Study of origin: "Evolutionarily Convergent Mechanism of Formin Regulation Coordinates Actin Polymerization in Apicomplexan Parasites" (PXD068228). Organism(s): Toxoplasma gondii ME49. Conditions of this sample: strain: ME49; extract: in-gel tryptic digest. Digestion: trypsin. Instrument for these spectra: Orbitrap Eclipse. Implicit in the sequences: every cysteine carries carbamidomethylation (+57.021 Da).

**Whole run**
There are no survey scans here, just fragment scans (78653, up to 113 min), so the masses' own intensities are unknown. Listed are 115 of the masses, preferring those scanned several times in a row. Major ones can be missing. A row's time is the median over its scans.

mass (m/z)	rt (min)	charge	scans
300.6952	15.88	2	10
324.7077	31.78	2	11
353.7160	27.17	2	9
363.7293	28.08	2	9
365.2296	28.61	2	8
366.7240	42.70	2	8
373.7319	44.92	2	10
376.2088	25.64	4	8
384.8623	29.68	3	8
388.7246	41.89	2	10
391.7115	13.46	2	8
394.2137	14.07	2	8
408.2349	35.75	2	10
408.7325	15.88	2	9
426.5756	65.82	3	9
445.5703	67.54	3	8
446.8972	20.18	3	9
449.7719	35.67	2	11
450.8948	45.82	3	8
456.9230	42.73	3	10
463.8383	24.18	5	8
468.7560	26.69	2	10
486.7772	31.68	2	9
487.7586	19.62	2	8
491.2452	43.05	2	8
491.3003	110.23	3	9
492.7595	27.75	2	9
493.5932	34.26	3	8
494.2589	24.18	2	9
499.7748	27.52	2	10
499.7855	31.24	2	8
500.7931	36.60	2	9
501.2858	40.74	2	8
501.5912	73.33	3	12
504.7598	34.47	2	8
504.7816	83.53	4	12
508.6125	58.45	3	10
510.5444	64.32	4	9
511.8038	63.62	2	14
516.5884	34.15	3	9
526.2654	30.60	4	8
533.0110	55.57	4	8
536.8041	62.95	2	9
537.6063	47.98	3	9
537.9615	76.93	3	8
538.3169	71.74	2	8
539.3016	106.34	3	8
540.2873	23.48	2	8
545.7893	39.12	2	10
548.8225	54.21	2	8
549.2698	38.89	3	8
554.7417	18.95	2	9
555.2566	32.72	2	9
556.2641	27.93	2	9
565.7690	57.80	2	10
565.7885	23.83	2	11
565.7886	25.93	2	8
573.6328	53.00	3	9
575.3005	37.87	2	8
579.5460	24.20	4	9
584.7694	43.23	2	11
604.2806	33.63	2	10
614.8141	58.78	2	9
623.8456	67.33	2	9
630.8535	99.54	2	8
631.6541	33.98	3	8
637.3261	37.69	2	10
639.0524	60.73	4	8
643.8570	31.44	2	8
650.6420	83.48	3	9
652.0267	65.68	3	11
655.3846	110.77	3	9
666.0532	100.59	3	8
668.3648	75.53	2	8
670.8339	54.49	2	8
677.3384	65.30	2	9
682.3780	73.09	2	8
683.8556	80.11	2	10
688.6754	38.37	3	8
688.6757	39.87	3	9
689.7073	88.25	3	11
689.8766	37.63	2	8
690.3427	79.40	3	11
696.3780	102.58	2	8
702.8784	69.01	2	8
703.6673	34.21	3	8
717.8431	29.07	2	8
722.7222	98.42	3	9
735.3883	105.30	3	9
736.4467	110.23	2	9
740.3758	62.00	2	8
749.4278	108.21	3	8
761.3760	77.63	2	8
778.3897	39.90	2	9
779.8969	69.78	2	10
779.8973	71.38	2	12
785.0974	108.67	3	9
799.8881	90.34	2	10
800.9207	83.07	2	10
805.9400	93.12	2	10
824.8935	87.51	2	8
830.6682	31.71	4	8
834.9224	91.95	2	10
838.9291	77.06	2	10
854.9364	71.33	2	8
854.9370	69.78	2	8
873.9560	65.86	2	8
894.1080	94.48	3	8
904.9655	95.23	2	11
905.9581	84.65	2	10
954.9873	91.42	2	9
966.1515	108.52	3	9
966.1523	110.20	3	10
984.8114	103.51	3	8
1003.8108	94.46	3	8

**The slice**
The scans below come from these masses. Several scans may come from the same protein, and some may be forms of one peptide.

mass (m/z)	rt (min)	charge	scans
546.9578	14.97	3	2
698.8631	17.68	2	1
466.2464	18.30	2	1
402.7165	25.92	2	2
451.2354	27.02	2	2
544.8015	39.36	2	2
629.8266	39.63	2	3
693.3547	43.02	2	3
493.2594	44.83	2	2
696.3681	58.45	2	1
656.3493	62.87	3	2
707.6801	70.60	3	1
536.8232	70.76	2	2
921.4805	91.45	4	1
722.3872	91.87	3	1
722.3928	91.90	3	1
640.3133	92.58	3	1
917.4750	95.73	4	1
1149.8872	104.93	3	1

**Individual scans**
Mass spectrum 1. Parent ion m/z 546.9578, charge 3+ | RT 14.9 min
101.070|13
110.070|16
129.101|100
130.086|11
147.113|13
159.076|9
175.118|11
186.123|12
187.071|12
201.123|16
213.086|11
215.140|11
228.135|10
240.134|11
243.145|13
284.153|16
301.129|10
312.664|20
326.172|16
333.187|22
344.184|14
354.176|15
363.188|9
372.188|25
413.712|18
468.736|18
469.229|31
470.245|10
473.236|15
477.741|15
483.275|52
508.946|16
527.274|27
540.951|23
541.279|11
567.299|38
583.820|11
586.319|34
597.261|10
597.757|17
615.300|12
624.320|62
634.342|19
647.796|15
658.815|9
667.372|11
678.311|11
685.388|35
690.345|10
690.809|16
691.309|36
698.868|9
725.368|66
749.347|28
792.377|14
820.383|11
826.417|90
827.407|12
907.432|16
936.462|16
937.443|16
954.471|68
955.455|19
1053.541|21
Proposed peptide: GGKETLVQTTGPHGTR
Estimated probability: 0.99
Assigned peaks:
m/z 101.070: Imm-Q
m/z 110.070: Imm-H
m/z 159.076: internal TG
m/z 175.118: y(1)
m/z 186.123: internal GK
m/z 215.140: internal TL
m/z 228.135: internal VQ
m/z 243.145: b(3)
m/z 284.153: y(5)++
m/z 312.664: y(6)++
m/z 326.172: internal ETL-H2O
m/z 333.187: y(3)
m/z 344.184: internal ETL
m/z 354.176: b(4)-H2O
m/z 363.188: y(7)++
m/z 372.188: b(4)
m/z 413.712: y(8)++
m/z 468.736: y(9)-H2O++
m/z 469.229: y(9)-NH3++
m/z 470.245: y(4)
m/z 473.236: b(5)
m/z 477.741: y(9)++
m/z 508.946: y(14)+++
m/z 527.274: y(10)++
m/z 540.951: parent-H2O+++
m/z 541.279: parent-NH3+++
m/z 567.299: y(5)
m/z 583.820: y(11)++
m/z 586.319: b(6)
m/z 624.320: y(6)
m/z 634.342: y(12)++
m/z 667.372: b(7)-H2O
m/z 685.388: b(7)
m/z 690.345: y(13)-NH3++
m/z 698.868: y(13)++
m/z 725.368: y(7)
m/z 826.417: y(8)
m/z 936.462: y(9)-H2O
m/z 937.443: y(9)-NH3
m/z 954.471: y(9)
m/z 1053.541: y(10)

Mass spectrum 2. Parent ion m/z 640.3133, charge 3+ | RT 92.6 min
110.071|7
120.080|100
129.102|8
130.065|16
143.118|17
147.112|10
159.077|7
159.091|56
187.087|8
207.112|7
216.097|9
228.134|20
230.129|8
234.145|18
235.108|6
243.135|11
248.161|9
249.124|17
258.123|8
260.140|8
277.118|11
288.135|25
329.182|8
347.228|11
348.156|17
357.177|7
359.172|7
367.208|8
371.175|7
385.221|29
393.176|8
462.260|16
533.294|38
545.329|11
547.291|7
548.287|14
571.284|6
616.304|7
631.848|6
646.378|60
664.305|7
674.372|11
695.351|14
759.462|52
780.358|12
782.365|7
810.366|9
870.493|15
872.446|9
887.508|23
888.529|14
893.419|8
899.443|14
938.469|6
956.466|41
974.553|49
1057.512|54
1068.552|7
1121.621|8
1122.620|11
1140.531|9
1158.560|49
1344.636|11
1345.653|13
Proposed peptide: GGIEFAWTTGGFFYHTK
Estimated probability: 0.90
Assigned peaks:
m/z 110.071: Imm-H
m/z 120.080: Imm-F
m/z 129.102: y(1)-H2O
m/z 147.112: y(1)
m/z 159.091: Imm-W
m/z 216.097: internal TGG
m/z 228.134: b(3)
m/z 230.129: internal AW-CO
m/z 243.135: internal IE
m/z 248.161: y(2)
m/z 249.124: internal EF-CO
m/z 258.123: internal AW
m/z 260.140: internal WT-CO
m/z 277.118: internal EF
m/z 288.135: internal WT
m/z 329.182: a(4)
m/z 348.156: internal EFA
m/z 357.177: b(4)
m/z 359.172: internal AWT
m/z 367.208: y(3)-H2O
m/z 385.221: y(3)
m/z 548.287: y(4)
m/z 664.305: y(11)-NH3++
m/z 695.351: y(5)
m/z 899.443: y(7)
m/z 956.466: y(8)
m/z 1057.512: y(9)
m/z 1158.560: y(10)
m/z 1344.636: y(11)
Apparently also in the isolation window: GTFSQIIADLSK, 2+, precursor 640.35. Ions: b(2) 159.077, y(2) 234.145, y(3) 347.228, b(4) 393.176, y(4) 462.260, y(5) 533.294, y(6) 646.378, y(7) 759.462, y(9) 974.553, y(10) 1121.621

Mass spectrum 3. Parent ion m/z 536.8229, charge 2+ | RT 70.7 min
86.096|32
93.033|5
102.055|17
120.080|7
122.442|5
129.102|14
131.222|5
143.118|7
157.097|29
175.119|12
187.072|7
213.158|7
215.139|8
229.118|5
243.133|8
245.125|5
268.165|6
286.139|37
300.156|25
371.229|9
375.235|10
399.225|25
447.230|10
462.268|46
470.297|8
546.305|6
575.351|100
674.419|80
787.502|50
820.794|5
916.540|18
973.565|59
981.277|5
Proposed peptide: VGELVLSLSR
Estimated probability: 0.99
Assigned peaks:
m/z 86.096: Imm-L/I
m/z 102.055: Imm-E
m/z 129.102: a(2)
m/z 157.097: b(2)
m/z 175.119: y(1)
m/z 187.072: internal GE
m/z 213.158: internal LV
m/z 215.139: internal EL-CO
m/z 243.133: internal EL
m/z 245.125: y(2)-NH3
m/z 286.139: b(3)
m/z 300.156: internal GEL
m/z 371.229: a(4)
m/z 375.235: y(3)
m/z 399.225: b(4)
m/z 462.268: y(4)
m/z 575.351: y(5)
m/z 674.419: y(6)
m/z 787.502: y(7)
m/z 916.540: y(8)
m/z 973.565: y(9)

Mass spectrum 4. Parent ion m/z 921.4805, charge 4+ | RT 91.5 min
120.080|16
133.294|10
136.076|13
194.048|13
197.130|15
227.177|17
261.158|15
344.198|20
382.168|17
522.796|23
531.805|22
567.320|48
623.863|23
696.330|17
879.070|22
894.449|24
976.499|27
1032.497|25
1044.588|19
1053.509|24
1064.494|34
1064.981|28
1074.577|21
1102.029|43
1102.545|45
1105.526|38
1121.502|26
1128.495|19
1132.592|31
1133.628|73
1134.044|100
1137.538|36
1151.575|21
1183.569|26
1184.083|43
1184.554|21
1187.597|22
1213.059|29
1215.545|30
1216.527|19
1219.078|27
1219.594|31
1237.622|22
Proposed peptide: ILEAVHGALSAALAVGEETGEKEGGTGEKDLSLGM[Oxidation]VK
Estimated probability: 0.60
Assigned peaks:
m/z 227.177: b(2)
m/z 522.796: b(11)-H2O++
m/z 531.805: b(11)++
m/z 567.320: b(12)++
m/z 623.863: b(13)++
m/z 976.499: y(19)++
m/z 1032.497: y(20)-NH3++
m/z 1044.588: b(11)-H2O
m/z 1105.526: y(21)++
m/z 1133.628: b(12)
m/z 1134.044: y(22)++
m/z 1151.575: y(23)-CH4SO++
m/z 1183.569: y(23)++
m/z 1219.078: y(24)++
m/z 1237.622: b(26)-NH3++

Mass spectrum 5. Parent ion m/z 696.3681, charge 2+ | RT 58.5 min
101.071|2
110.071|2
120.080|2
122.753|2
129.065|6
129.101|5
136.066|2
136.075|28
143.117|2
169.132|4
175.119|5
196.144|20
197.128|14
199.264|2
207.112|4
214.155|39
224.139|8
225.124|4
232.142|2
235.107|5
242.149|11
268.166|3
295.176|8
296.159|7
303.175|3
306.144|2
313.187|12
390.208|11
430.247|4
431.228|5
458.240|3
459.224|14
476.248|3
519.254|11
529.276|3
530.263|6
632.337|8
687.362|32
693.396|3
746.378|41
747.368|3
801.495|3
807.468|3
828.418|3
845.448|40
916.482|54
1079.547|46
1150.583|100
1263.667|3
Proposed peptide: QIAYAVNLESAGR
Estimated probability: 0.99
Assigned peaks:
m/z 101.071: a(1)
m/z 129.065: internal AG
m/z 136.075: Imm-Y
m/z 175.119: y(1)
m/z 207.112: internal AY-CO
m/z 214.155: a(2)
m/z 224.139: b(2)-H2O
m/z 225.124: b(2)-NH3
m/z 232.142: y(2)
m/z 235.107: internal AY
m/z 242.149: b(2)
m/z 295.176: b(3)-H2O
m/z 296.159: b(3)-NH3
m/z 303.175: y(3)
m/z 306.144: internal AYA
m/z 313.187: b(3)
m/z 390.208: y(4)
m/z 458.240: b(4)-H2O
m/z 459.224: b(4)-NH3
m/z 476.248: b(4)
m/z 519.254: y(5)
m/z 529.276: b(5)-H2O
m/z 530.263: b(5)-NH3
m/z 632.337: y(6)
m/z 687.362: parent-H2O++
m/z 746.378: y(7)
m/z 828.418: y(8)-NH3
m/z 845.448: y(8)
m/z 916.482: y(9)
m/z 1079.547: y(10)
m/z 1150.583: y(11)
m/z 1263.667: y(12)

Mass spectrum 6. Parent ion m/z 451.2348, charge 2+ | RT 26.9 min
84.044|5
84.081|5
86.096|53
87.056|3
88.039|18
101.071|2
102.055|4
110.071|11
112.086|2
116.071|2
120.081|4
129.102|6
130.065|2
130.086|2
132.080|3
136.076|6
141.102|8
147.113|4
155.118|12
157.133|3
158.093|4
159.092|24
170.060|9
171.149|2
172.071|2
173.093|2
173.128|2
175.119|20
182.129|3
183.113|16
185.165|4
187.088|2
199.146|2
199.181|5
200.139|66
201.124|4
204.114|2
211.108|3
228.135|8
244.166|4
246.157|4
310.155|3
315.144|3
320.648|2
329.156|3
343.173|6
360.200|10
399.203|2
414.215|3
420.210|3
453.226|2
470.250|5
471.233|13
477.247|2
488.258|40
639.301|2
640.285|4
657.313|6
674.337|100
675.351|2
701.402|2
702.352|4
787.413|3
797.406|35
Proposed peptide: NLWQNAR
Estimated probability: 0.99
Assigned peaks:
m/z 84.044: Imm-Q-NH3
m/z 86.096: Imm-L/I
m/z 87.056: a(1)
m/z 101.071: Imm-Q
m/z 112.086: Imm-R-NH3
m/z 158.093: y(1)-NH3
m/z 159.092: Imm-W
m/z 175.119: y(1)
m/z 200.139: a(2)
m/z 211.108: b(2)-NH3
m/z 228.135: b(2)
m/z 246.157: y(2)
m/z 315.144: internal WQ
m/z 329.156: y(5)-NH3++
m/z 343.173: y(3)-NH3
m/z 360.200: y(3)
m/z 414.215: b(3)
m/z 470.250: y(4)-H2O
m/z 471.233: y(4)-NH3
m/z 488.258: y(4)
m/z 657.313: y(5)-NH3
m/z 674.337: y(5)

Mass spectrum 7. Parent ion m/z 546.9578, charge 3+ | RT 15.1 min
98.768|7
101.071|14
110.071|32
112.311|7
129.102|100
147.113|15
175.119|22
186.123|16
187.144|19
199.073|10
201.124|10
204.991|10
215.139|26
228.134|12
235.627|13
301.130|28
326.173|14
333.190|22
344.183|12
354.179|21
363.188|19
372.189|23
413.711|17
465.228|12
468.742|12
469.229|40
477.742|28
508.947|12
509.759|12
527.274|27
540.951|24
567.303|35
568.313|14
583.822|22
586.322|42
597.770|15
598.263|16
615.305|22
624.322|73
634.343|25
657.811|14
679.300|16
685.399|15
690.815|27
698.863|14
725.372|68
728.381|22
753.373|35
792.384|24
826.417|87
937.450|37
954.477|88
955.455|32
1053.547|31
Same precursor as scan 1 and at about the same time. Recurring here: scan 1's y(9), y(9)++, y(10), y(10)++, y(11)++, y(12)++, y(13)++ and y(14)+++.
Proposed peptide: GGKETLVQTTGPHGTR
Estimated probability: 0.99
Assigned peaks:
m/z 101.071: Imm-Q
m/z 110.071: Imm-H
m/z 175.119: y(1)
m/z 186.123: internal GK
m/z 187.144: internal TL-CO
m/z 215.139: internal TL
m/z 228.134: internal VQ
m/z 235.627: y(4)++
m/z 326.173: internal ETL-H2O
m/z 333.190: y(3)
m/z 344.183: internal ETL
m/z 354.179: b(4)-H2O
m/z 363.188: y(7)++
m/z 372.189: b(4)
m/z 413.711: y(8)++
m/z 468.742: y(9)-H2O++
m/z 469.229: y(9)-NH3++
m/z 477.742: y(9)++
m/z 508.947: y(14)+++
m/z 527.274: y(10)++
m/z 540.951: parent-H2O+++
m/z 567.303: y(5)
m/z 568.313: b(6)-H2O
m/z 583.822: y(11)++
m/z 586.322: b(6)
m/z 624.322: y(6)
m/z 634.343: y(12)++
m/z 698.863: y(13)++
m/z 725.372: y(7)
m/z 826.417: y(8)
m/z 937.450: y(9)-NH3
m/z 954.477: y(9)
m/z 1053.547: y(10)

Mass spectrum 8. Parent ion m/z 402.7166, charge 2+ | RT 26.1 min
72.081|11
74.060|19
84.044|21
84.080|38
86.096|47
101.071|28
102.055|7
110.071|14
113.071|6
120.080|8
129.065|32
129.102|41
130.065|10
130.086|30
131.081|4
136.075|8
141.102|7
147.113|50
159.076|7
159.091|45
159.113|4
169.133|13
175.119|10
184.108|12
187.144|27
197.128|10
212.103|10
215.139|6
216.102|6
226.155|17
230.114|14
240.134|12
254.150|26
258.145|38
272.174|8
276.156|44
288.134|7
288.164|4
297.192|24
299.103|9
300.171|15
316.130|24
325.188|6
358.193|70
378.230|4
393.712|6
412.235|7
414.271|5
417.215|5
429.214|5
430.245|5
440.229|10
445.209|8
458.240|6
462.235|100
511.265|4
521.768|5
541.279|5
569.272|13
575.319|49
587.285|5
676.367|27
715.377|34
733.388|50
Proposed peptide: AGTLWEK
Estimated probability: 0.99
Assigned peaks:
m/z 74.060: Imm-T
m/z 84.044: Imm-E-H2O
m/z 84.080: Imm-K-NH3
m/z 86.096: Imm-L/I
m/z 101.071: a(2)
m/z 102.055: Imm-E
m/z 129.065: b(2)
m/z 129.102: y(1)-H2O
m/z 130.086: y(1)-NH3
m/z 131.081: internal GT-CO
m/z 147.113: y(1)
m/z 159.076: internal GT
m/z 159.091: Imm-W
m/z 187.144: internal TL-CO
m/z 197.128: internal TL-H2O
m/z 212.103: b(3)-H2O
m/z 215.139: internal TL
m/z 230.114: b(3)
m/z 258.145: y(2)-H2O
m/z 272.174: internal LW-CO
m/z 276.156: y(2)
m/z 288.134: internal WE-CO
m/z 288.164: y(4)++
m/z 300.171: internal LW
m/z 316.130: internal WE
m/z 325.188: b(4)-H2O
m/z 358.193: y(6)-H2O++
m/z 393.712: parent-H2O++
m/z 429.214: internal LWE
m/z 445.209: y(3)-NH3
m/z 458.240: internal GTLW
m/z 462.235: y(3)
m/z 511.265: b(5)-H2O
m/z 575.319: y(4)
m/z 676.367: y(5)
m/z 715.377: y(6)-H2O
m/z 733.388: y(6)

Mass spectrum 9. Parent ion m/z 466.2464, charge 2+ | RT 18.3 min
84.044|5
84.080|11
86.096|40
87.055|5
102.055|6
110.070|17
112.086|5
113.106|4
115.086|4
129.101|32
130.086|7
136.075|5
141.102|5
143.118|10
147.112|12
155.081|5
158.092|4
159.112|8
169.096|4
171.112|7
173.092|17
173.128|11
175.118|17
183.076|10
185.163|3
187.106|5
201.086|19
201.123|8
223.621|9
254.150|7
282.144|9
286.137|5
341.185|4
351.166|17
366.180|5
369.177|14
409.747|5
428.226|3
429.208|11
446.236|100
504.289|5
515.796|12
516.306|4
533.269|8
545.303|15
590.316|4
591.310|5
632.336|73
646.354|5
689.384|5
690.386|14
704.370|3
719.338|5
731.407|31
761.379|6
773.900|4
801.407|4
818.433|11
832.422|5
Proposed peptide: EAVSVPSSR
Estimated probability: 0.99
Assigned peaks:
m/z 84.044: Imm-E-H2O
m/z 102.055: a(1)
m/z 112.086: Imm-R-NH3
m/z 143.118: internal AV-CO
m/z 158.092: y(1)-NH3
m/z 159.112: internal VS-CO
m/z 169.096: internal VS-H2O
m/z 171.112: internal AV
m/z 173.092: a(2)
m/z 175.118: y(1)
m/z 183.076: b(2)-H2O
m/z 187.106: internal VS
m/z 201.086: b(2)
m/z 223.621: y(4)++
m/z 282.144: b(3)-H2O
m/z 369.177: b(4)-H2O
m/z 428.226: y(4)-H2O
m/z 429.208: y(4)-NH3
m/z 446.236: y(4)
m/z 545.303: y(5)
m/z 632.336: y(6)
m/z 731.407: y(7)

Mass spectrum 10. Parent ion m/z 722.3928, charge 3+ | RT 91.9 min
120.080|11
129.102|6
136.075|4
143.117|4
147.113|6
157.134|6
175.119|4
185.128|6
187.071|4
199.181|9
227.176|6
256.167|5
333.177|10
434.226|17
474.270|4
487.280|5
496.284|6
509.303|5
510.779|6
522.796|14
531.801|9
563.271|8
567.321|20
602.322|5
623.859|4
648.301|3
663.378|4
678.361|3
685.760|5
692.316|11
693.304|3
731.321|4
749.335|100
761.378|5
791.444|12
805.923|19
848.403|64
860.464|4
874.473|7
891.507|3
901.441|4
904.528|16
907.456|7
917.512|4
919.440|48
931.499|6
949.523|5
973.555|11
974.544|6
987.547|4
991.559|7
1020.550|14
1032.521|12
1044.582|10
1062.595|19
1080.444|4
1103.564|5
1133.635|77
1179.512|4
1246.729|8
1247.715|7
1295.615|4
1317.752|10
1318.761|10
Proposed peptide: ILEAVHGALSAALAVGEETGEK
Estimated probability: 0.99
Assigned peaks:
m/z 129.102: y(1)-H2O
m/z 147.113: y(1)
m/z 157.134: internal AL-CO
m/z 185.128: internal AL
m/z 187.071: internal GE
m/z 199.181: a(2)
m/z 227.176: b(2)
m/z 256.167: internal AAL
m/z 333.177: y(3)
m/z 434.226: y(4)
m/z 487.280: b(10)-H2O++
m/z 496.284: b(10)++
m/z 522.796: b(11)-H2O++
m/z 531.801: b(11)++
m/z 563.271: y(5)
m/z 567.321: b(12)++
m/z 623.859: b(13)++
m/z 663.378: b(6)
m/z 692.316: y(6)
m/z 731.321: y(7)-H2O
m/z 749.335: y(7)
m/z 791.444: b(8)
m/z 848.403: y(8)
m/z 904.528: b(9)
m/z 919.440: y(9)
m/z 973.555: b(10)-H2O
m/z 991.559: b(10)
m/z 1032.521: y(10)
m/z 1044.582: b(11)-H2O
m/z 1062.595: b(11)
m/z 1103.564: y(11)
m/z 1133.635: b(12)
m/z 1246.729: b(13)
m/z 1317.752: b(14)
m/z 1318.761: b(14) M+1

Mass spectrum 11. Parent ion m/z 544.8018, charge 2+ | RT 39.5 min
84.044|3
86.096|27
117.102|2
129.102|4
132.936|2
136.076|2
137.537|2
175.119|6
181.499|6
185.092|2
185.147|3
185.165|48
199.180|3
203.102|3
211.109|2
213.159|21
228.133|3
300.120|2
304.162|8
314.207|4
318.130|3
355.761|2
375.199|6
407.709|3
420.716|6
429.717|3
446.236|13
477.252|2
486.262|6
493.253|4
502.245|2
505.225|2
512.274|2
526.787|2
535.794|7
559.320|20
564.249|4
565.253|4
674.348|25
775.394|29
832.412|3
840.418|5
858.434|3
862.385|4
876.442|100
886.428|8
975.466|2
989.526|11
Proposed peptide: VLTTDLAAER
Estimated probability: 0.99
Assigned peaks:
m/z 84.044: Imm-E-H2O
m/z 86.096: Imm-L/I
m/z 175.119: y(1)
m/z 185.092: internal TT-H2O
m/z 185.165: a(2)
m/z 203.102: internal TT
m/z 213.159: b(2)
m/z 300.120: internal TTD-H2O
m/z 304.162: y(2)
m/z 314.207: b(3)
m/z 318.130: internal TTD
m/z 375.199: y(3)
m/z 429.717: y(8)-H2O++
m/z 446.236: y(4)
m/z 486.262: y(9)-H2O++
m/z 512.274: b(5)-H2O
m/z 535.794: parent-H2O++
m/z 559.320: y(5)
m/z 674.348: y(6)
m/z 775.394: y(7)
m/z 858.434: y(8)-H2O
m/z 876.442: y(8)
m/z 989.526: y(9)

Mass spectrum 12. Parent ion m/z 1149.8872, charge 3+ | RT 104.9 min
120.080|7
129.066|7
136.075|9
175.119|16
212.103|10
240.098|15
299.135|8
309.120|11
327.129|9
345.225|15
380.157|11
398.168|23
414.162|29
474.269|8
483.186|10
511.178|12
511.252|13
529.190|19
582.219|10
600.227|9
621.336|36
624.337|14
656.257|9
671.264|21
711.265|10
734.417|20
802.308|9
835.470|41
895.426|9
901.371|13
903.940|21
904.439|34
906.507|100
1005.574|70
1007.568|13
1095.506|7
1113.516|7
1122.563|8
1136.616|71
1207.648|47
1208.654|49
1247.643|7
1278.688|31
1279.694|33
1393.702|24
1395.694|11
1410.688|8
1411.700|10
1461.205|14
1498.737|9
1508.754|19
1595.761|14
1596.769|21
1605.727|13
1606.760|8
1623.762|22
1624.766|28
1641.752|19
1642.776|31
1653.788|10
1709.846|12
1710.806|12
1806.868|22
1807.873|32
Proposed peptide: EQSALLLSAHSDSASGSPGGSDDAAMVATIFEVAR
Estimated probability: 0.99
Assigned peaks:
m/z 120.080: Imm-F
m/z 175.119: y(1)
m/z 212.103: internal PGG
m/z 240.098: b(2)-H2O
m/z 299.135: internal GSPG
m/z 327.129: b(3)-H2O
m/z 345.225: y(3)
m/z 398.168: b(4)-H2O
m/z 414.162: internal PGGSD
m/z 474.269: y(4)
m/z 511.252: b(5)-H2O
m/z 529.190: internal PGGSDD
m/z 621.336: y(5)
m/z 624.337: b(6)-H2O
m/z 734.417: y(6)
m/z 835.470: y(7)
m/z 895.426: y(18)-NH3++
m/z 903.940: y(18)++
m/z 904.439: y(18)++ M+1
m/z 906.507: y(8)
m/z 1005.574: y(9)
m/z 1136.616: y(10)
m/z 1207.648: y(11)
m/z 1208.654: y(11) M+1
m/z 1278.688: y(12)
m/z 1279.694: y(12) M+1
m/z 1393.702: y(13)
m/z 1410.688: b(14)
m/z 1411.700: b(14) M+1
m/z 1508.754: y(14)
m/z 1595.761: y(15)
m/z 1596.769: y(15) M+1
m/z 1623.762: b(17)-H2O
m/z 1624.766: b(17)-NH3
m/z 1806.868: y(18)
m/z 1807.873: y(18) M+1

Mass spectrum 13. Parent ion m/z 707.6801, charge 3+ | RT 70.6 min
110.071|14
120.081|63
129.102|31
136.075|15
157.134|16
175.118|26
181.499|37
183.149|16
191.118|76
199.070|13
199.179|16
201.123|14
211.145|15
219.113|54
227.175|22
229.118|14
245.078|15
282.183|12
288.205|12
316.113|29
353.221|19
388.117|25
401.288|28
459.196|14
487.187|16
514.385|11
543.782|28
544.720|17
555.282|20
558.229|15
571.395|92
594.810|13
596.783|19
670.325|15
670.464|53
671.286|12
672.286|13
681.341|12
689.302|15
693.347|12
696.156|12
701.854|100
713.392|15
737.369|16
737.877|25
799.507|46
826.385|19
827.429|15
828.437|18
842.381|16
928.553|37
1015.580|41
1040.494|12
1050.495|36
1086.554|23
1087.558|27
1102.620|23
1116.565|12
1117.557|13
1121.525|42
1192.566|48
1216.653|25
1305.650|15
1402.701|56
Proposed peptide: QM[Oxidation]EVANSENSSEEVGILLR
Estimated probability: 0.90
Assigned peaks:
m/z 175.118: y(1)
m/z 288.205: y(2)
m/z 388.117: b(3)-NH3
m/z 401.288: y(3)
m/z 487.187: b(4)-NH3
m/z 558.229: b(5)-NH3
m/z 571.395: y(5)
m/z 670.464: y(6)
m/z 671.286: b(6)-H2O
m/z 689.302: b(6)
m/z 799.507: y(7)
m/z 928.553: y(8)
m/z 1015.580: y(9)
m/z 1102.620: y(10)
m/z 1216.653: y(11)

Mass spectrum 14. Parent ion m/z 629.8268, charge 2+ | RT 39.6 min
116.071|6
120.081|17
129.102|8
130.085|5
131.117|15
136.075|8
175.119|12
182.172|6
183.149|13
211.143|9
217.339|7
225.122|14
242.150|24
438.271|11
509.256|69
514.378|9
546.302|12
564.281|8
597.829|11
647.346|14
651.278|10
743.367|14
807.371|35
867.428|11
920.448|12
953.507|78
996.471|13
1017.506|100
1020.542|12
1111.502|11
Proposed peptide: IQPLGVM[Oxidation]EAER
Estimated probability: 0.99
Assigned peaks:
m/z 175.119: y(1)
m/z 183.149: internal PL-CO
m/z 211.143: internal PL
m/z 225.122: b(2)-NH3
m/z 242.150: b(2)
m/z 509.256: y(9)++
m/z 564.281: y(10)-H2O++
m/z 597.829: parent-CH4SO++
m/z 651.278: y(5)
m/z 743.367: y(7)-CH4SO
m/z 807.371: y(7)
m/z 867.428: b(8)-NH3
m/z 920.448: y(8)
m/z 953.507: y(9)-CH4SO
m/z 1017.506: y(9)
m/z 1020.542: b(10)-CH4SO

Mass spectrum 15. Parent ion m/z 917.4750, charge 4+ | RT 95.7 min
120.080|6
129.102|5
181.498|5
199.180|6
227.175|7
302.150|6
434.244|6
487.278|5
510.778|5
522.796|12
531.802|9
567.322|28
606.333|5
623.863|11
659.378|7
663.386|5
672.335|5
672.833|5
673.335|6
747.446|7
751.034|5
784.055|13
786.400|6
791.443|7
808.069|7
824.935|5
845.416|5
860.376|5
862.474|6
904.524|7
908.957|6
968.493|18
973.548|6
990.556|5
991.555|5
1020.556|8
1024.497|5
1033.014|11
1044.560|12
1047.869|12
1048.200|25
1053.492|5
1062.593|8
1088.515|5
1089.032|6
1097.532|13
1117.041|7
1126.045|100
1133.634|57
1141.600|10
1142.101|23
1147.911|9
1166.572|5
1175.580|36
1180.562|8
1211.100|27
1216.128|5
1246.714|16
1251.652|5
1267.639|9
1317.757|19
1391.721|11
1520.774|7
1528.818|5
Compared with scan 10, this peptide measures about 1501.71 Da heavier. Recurring here: that scan's b(10), b(11), b(11)++, b(12), b(12)++, b(13), b(13)++ and b(14).
Proposed peptide: ILEAVHGALSAALAVGEETGEKEGGTGEKDLSLGMVK
Estimated probability: 0.99
Assigned peaks:
m/z 129.102: y(1)-H2O
m/z 199.180: a(2)
m/z 227.175: b(2)
m/z 434.244: y(4)
m/z 487.278: b(10)-H2O++
m/z 522.796: b(11)-H2O++
m/z 531.802: b(11)++
m/z 567.322: b(12)++
m/z 623.863: b(13)++
m/z 659.378: b(14)++
m/z 663.386: b(6)
m/z 747.446: y(7)
m/z 751.034: y(22)+++
m/z 784.055: y(23)+++
m/z 791.443: b(8)
m/z 824.935: y(16)++
m/z 862.474: y(8)
m/z 904.524: b(9)
m/z 908.957: y(18)-H2O++
m/z 968.493: y(19)++
m/z 973.548: b(10)-H2O
m/z 990.556: y(9)
m/z 991.555: b(10)
m/z 1024.497: y(20)-NH3++
m/z 1033.014: y(20)++
m/z 1047.869: y(32)+++
m/z 1048.200: y(32)+++ M+1
m/z 1062.593: b(11)
m/z 1088.515: y(21)-H2O++
m/z 1089.032: y(21)-NH3++
m/z 1097.532: y(21)++
m/z 1117.041: y(22)-H2O++
m/z 1126.045: y(22)++
m/z 1133.634: b(12)
m/z 1166.572: y(23)-H2O++
m/z 1175.580: y(23)++
m/z 1211.100: y(24)++
m/z 1246.714: b(13)
m/z 1267.639: y(25)++
m/z 1317.757: b(14)
m/z 1391.721: y(14)
m/z 1520.774: y(15)

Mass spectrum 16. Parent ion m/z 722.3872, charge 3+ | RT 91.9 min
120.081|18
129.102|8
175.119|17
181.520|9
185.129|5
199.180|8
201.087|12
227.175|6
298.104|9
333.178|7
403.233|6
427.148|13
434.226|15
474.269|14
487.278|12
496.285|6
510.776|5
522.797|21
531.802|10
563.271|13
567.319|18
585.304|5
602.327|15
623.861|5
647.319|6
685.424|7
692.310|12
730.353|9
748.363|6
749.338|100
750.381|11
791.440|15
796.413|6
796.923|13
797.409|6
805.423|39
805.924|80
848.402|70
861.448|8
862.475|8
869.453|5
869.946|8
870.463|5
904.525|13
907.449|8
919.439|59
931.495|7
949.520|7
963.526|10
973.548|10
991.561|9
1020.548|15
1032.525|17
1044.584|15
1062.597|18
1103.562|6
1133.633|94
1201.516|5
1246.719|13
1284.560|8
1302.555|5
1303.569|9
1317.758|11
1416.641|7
The same precursor as scan 10 and at about the same time. The peaks in common include scan 10's y(4), y(5), y(6), y(7), y(8), y(9), y(10) and y(11).
Proposed peptide: ILEAVHGALSAALAVGEETGEK
Estimated probability: 0.99
Assigned peaks:
m/z 129.102: y(1)-H2O
m/z 185.129: internal AL
m/z 199.180: a(2)
m/z 201.087: internal EA
m/z 227.175: b(2)
m/z 333.178: y(3)
m/z 434.226: y(4)
m/z 487.278: b(10)-H2O++
m/z 496.285: b(10)++
m/z 522.797: b(11)-H2O++
m/z 531.802: b(11)++
m/z 563.271: y(5)
m/z 567.319: b(12)++
m/z 623.861: b(13)++
m/z 692.310: y(6)
m/z 749.338: y(7)
m/z 791.440: b(8)
m/z 848.402: y(8)
m/z 861.448: y(18)-NH3++
m/z 869.946: y(18)++
m/z 904.525: b(9)
m/z 919.439: y(9)
m/z 973.548: b(10)-H2O
m/z 991.561: b(10)
m/z 1032.525: y(10)
m/z 1044.584: b(11)-H2O
m/z 1062.597: b(11)
m/z 1103.562: y(11)
m/z 1133.633: b(12)
m/z 1246.719: b(13)
m/z 1317.758: b(14)

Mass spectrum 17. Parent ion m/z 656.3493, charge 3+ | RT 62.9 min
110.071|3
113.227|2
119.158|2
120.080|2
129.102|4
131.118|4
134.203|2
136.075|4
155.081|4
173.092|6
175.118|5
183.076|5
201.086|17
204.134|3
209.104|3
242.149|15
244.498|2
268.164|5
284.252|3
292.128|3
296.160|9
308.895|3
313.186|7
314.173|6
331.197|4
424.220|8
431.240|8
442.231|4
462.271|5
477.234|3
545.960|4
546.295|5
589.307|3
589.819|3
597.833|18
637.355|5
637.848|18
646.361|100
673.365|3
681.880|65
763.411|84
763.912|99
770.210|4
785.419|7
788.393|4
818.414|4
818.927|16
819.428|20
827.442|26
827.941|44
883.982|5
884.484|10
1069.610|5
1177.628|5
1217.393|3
Proposed peptide: EALQYAPPGVRPPESLSR
Estimated probability: 0.99
Assigned peaks:
m/z 136.075: Imm-Y
m/z 155.081: internal PG
m/z 173.092: a(2)
m/z 175.118: y(1)
m/z 183.076: b(2)-H2O
m/z 201.086: b(2)
m/z 242.149: internal LQ
m/z 292.128: internal QY
m/z 296.160: y(5)++
m/z 313.186: internal ALQ
m/z 314.173: b(3)
m/z 424.220: b(4)-H2O
m/z 442.231: b(4)
m/z 462.271: y(4)
m/z 597.833: y(11)++
m/z 637.355: y(12)-H2O++
m/z 637.848: y(12)-NH3++
m/z 646.361: y(12)++
m/z 673.365: y(13)-NH3++
m/z 681.880: y(13)++
m/z 763.411: y(14)++
m/z 763.912: y(14)++ M+1
m/z 785.419: y(7)
m/z 788.393: b(15)-NH3++
m/z 818.927: y(15)-NH3++
m/z 819.428: y(15)-NH3++ M+1
m/z 827.442: y(15)++
m/z 827.941: y(15)++ M+1
m/z 883.982: y(16)++
m/z 884.484: y(16)++ M+1
m/z 1177.628: y(11)-NH3

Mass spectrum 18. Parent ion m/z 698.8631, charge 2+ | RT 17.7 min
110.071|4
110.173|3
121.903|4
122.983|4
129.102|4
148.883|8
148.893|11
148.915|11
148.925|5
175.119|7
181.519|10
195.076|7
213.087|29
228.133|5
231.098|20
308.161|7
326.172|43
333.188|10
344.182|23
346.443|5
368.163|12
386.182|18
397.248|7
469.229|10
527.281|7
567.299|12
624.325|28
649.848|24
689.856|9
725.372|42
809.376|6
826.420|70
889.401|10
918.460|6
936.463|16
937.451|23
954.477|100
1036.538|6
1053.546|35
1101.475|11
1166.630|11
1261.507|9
Relative to scan 1, this peptide measures about 242.14 Da lighter. Shared peaks include that scan's y(3), y(5), y(6), y(7), y(8), y(9), y(10) and y(10)++. Shifted by that mass: scan 1's b(5) to 231.098 (b(2) here), b(6) to 344.182 (b(3) here).
Proposed peptide: ETLVQTTGPHGTR
Estimated probability: 0.99
Assigned peaks:
m/z 110.071: Imm-H
m/z 175.119: y(1)
m/z 213.087: b(2)-H2O
m/z 228.133: internal VQ
m/z 231.098: b(2)
m/z 326.172: b(3)-H2O
m/z 333.188: y(3)
m/z 344.182: b(3)
m/z 469.229: y(9)-NH3++
m/z 527.281: y(10)++
m/z 567.299: y(5)
m/z 624.325: y(6)
m/z 689.856: parent-H2O++
m/z 725.372: y(7)
m/z 826.420: y(8)
m/z 936.463: y(9)-H2O
m/z 937.451: y(9)-NH3
m/z 954.477: y(9)
m/z 1053.546: y(10)
m/z 1166.630: y(11)

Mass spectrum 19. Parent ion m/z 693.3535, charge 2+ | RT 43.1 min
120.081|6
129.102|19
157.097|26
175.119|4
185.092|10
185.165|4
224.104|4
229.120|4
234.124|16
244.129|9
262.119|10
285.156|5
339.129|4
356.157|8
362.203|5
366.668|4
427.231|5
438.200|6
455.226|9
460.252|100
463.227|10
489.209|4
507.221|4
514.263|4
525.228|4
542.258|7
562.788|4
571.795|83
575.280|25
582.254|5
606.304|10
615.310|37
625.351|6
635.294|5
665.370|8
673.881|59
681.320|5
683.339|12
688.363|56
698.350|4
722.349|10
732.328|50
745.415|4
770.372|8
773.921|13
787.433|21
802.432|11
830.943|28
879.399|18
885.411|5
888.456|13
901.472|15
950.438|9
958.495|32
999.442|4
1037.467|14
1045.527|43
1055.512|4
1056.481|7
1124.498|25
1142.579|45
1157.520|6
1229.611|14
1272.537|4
Proposed peptide: GVSPSGNVLDPTSR
Estimated probability: 0.99
Assigned peaks:
m/z 129.102: a(2)
m/z 157.097: b(2)
m/z 175.119: y(1)
m/z 185.092: internal SP
m/z 229.120: internal LD
m/z 244.129: b(3)
m/z 356.157: internal PSGN
m/z 455.226: internal PSGNV
m/z 460.252: y(4)
m/z 514.263: y(10)-H2O++
m/z 562.788: y(11)-H2O++
m/z 571.795: y(11)++
m/z 575.280: y(5)
m/z 582.254: b(7)-NH3
m/z 606.304: y(12)-H2O++
m/z 615.310: y(12)++
m/z 681.320: b(8)-NH3
m/z 688.363: y(6)
m/z 698.350: b(8)
m/z 787.433: y(7)
m/z 901.472: y(8)
m/z 958.495: y(9)
m/z 1045.527: y(10)
m/z 1142.579: y(11)
m/z 1229.611: y(12)

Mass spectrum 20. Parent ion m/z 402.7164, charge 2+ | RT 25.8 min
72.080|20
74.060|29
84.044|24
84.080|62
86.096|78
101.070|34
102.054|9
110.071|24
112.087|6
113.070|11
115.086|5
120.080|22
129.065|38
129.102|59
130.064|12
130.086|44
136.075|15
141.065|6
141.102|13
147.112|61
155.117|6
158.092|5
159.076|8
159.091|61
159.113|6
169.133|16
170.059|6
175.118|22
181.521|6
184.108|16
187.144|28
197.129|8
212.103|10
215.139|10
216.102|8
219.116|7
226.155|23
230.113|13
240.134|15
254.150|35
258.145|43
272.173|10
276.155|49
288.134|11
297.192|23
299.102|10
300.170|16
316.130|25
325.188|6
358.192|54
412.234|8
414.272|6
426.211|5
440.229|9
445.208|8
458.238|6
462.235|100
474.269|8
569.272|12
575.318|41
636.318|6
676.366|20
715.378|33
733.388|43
Same precursor as scan 8 and at about the same time. The peaks in common include that scan's b(2), b(3), y(1), y(2), y(3), y(4), y(5) and y(6).
Proposed peptide: AGTLWEK
Estimated probability: 0.99
Assigned peaks:
m/z 74.060: Imm-T
m/z 84.044: Imm-E-H2O
m/z 84.080: Imm-K-NH3
m/z 86.096: Imm-L/I
m/z 101.070: a(2)
m/z 102.054: Imm-E
m/z 129.065: b(2)
m/z 129.102: y(1)-H2O
m/z 130.086: y(1)-NH3
m/z 141.065: internal GT-H2O
m/z 147.112: y(1)
m/z 159.076: internal GT
m/z 159.091: Imm-W
m/z 187.144: internal TL-CO
m/z 197.129: internal TL-H2O
m/z 212.103: b(3)-H2O
m/z 215.139: internal TL
m/z 230.113: b(3)
m/z 258.145: y(2)-H2O
m/z 272.173: internal LW-CO
m/z 276.155: y(2)
m/z 288.134: internal WE-CO
m/z 300.170: internal LW
m/z 316.130: internal WE
m/z 325.188: b(4)-H2O
m/z 358.192: y(6)-H2O++
m/z 445.208: y(3)-NH3
m/z 458.238: internal GTLW
m/z 462.235: y(3)
m/z 575.318: y(4)
m/z 676.366: y(5)
m/z 715.378: y(6)-H2O
m/z 733.388: y(6)

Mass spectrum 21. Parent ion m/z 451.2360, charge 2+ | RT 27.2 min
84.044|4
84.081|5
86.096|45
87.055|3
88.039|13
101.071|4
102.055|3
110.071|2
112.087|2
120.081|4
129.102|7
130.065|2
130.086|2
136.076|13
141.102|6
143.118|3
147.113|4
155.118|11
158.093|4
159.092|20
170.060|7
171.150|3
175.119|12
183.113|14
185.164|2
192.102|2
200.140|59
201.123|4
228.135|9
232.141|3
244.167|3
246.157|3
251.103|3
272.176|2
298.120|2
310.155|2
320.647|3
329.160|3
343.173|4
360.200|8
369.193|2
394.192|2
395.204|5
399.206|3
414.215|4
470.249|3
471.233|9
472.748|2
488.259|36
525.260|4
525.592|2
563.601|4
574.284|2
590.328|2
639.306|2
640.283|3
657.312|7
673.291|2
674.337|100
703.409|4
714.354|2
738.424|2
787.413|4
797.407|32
The same precursor as scan 6 and at about the same time. Recurring here: that scan's b(2), b(3), y(1), y(2), y(3), y(4) and y(5).
Proposed peptide: NLWQNAR
Estimated probability: 0.99
Assigned peaks:
m/z 84.044: Imm-Q-NH3
m/z 86.096: Imm-L/I
m/z 87.055: a(1)
m/z 101.071: Imm-Q
m/z 112.087: Imm-R-NH3
m/z 158.093: y(1)-NH3
m/z 159.092: Imm-W
m/z 175.119: y(1)
m/z 200.140: a(2)
m/z 228.135: b(2)
m/z 246.157: y(2)
m/z 329.160: y(5)-NH3++
m/z 343.173: y(3)-NH3
m/z 360.200: y(3)
m/z 414.215: b(3)
m/z 470.249: y(4)-H2O
m/z 471.233: y(4)-NH3
m/z 488.259: y(4)
m/z 657.312: y(5)-NH3
m/z 674.337: y(5)

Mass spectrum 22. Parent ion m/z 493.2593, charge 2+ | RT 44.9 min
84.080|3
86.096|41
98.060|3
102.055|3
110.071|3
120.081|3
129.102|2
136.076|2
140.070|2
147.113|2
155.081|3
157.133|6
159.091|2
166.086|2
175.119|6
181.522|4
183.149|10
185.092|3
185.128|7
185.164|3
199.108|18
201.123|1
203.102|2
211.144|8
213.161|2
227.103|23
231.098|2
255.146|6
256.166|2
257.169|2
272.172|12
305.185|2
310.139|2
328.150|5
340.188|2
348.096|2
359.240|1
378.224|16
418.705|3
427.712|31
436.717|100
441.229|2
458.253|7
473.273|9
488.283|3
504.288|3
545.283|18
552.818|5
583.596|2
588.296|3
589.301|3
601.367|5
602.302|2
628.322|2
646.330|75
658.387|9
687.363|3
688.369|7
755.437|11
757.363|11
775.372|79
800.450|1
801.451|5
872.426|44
Proposed peptide: LPETSWPR
Estimated probability: 0.99
Assigned peaks:
m/z 86.096: Imm-L/I
m/z 102.055: Imm-E
m/z 159.091: Imm-W
m/z 175.119: y(1)
m/z 183.149: a(2)
m/z 199.108: internal PE-CO
m/z 203.102: internal ET-CO
m/z 211.144: b(2)
m/z 227.103: internal PE
m/z 231.098: internal ET
m/z 255.146: y(2)-NH3
m/z 272.172: y(2)
m/z 310.139: internal PET-H2O
m/z 328.150: internal PET
m/z 340.188: b(3)
m/z 427.712: y(7)-H2O++
m/z 436.717: y(7)++
m/z 458.253: y(3)
m/z 545.283: y(4)
m/z 628.322: y(5)-H2O
m/z 646.330: y(5)
m/z 757.363: y(6)-H2O
m/z 775.372: y(6)
m/z 872.426: y(7)
Apparently also in the isolation window: LAIVDPATGK, 2+, precursor 492.79. Ions: y(1) 147.113, b(2) 185.128, y(3) 305.185, y(5) 473.273, y(6) 588.296, y(7) 687.363, y(8) 800.450

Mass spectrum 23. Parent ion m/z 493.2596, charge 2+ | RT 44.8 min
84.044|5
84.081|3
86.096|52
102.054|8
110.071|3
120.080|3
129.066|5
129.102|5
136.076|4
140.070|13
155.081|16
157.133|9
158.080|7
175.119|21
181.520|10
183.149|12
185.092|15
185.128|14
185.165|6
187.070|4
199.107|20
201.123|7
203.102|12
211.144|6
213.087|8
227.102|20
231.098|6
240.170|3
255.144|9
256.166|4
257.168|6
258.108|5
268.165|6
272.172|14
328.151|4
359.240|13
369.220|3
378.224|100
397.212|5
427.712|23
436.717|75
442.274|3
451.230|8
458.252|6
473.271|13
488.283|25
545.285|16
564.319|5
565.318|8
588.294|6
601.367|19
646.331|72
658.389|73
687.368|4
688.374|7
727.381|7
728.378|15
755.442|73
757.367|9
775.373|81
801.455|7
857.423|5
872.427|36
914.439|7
Same precursor as scan 22 and at about the same time. Recurring here: scan 22's y(1), y(2), y(3), y(4), y(5), y(6), y(7) and y(7)++.
Proposed peptide: LPETSWPR
Estimated probability: 0.99
Assigned peaks:
m/z 84.044: Imm-E-H2O
m/z 86.096: Imm-L/I
m/z 102.054: Imm-E
m/z 175.119: y(1)
m/z 183.149: a(2)
m/z 199.107: internal PE-CO
m/z 211.144: b(2)
m/z 227.102: internal PE
m/z 255.144: y(2)-NH3
m/z 272.172: y(2)
m/z 427.712: y(7)-H2O++
m/z 436.717: y(7)++
m/z 458.252: y(3)
m/z 545.285: y(4)
m/z 646.331: y(5)
m/z 757.367: y(6)-H2O
m/z 775.373: y(6)
m/z 872.427: y(7)
Apparently also in the isolation window: ETPGLEALR, 2+, precursor 493.27. Ions: b(2) 231.098, b(3) 328.151, y(3) 359.240, y(4) 488.283, y(5) 601.367, y(6) 658.389, y(7) 755.442

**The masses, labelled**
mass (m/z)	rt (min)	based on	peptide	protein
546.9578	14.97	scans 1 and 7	GGKETLVQTTGPHGTR	Peptidase, M28 family protein (S8F0T7)
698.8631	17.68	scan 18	ETLVQTTGPHGTR	Peptidase, M28 family protein (S8F0T7)
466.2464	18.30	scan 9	EAVSVPSSR	Peptidase, M28 family protein (S8F0T7)
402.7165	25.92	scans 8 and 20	AGTLWEK	Peptidase, M28 family protein (S8F0T7)
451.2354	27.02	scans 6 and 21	NLWQNAR	Peptidase, M28 family protein (S8F0T7)
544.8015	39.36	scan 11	VLTTDLAAER	Peptidase, M28 family protein (S8F0T7)
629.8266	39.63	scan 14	IQPLGVM[Oxidation]EAER	Peptidase, M28 family protein (S8F0T7)
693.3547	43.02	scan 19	GVSPSGNVLDPTSR	Peptidase, M28 family protein (S8F0T7)
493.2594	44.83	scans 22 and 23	LPETSWPR	Peptidase, M28 family protein (S8F0T7)
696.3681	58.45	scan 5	QIAYAVNLESAGR	Peptidase, M28 family protein (S8F0T7)
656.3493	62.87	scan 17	EALQYAPPGVRPPESLSR	Peptidase, M28 family protein (S8F0T7)
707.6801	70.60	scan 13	QM[Oxidation]EVANSENSSEEVGILLR	Peptidase, M28 family protein (S8F0T7)
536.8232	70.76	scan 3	VGELVLSLSR	Peptidase, M28 family protein (S8F0T7)
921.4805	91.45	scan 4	ILEAVHGALSAALAVGEETGEKEGGTGEKDLSLGM[Oxidation]VK (uncertain)	Peptidase, M28 family protein (S8F0T7), if the peptide is right
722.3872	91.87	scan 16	ILEAVHGALSAALAVGEETGEK	Peptidase, M28 family protein (S8F0T7)
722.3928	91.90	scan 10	ILEAVHGALSAALAVGEETGEK	Peptidase, M28 family protein (S8F0T7)
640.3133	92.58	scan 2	GGIEFAWTTGGFFYHTK	Peptidase, M28 family protein (S8F0T7)
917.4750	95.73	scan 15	ILEAVHGALSAALAVGEETGEKEGGTGEKDLSLGMVK	Peptidase, M28 family protein (S8F0T7)
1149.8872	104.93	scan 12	EQSALLLSAHSDSASGSPGGSDDAAMVATIFEVAR	Peptidase, M28 family protein (S8F0T7)

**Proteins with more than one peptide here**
- Scans 1, 2, 3, 5, 6, 7, 8, 9, 10, 11, 12, 13, 14, 15, 16, 17, 18, 19, 20, 21, 22 and 23: 17 peptides of Peptidase, M28 family protein (TGME49_225850, S8F0T7). These scans cover residues 448-458, 461-495, 566-594, 638-654, 669-688, 757-771, 1073-1081, 1126-1143, 1148-1154, 1200-1232 and 1237-1273 of its 1555 residues. Scan 4 may belong here too.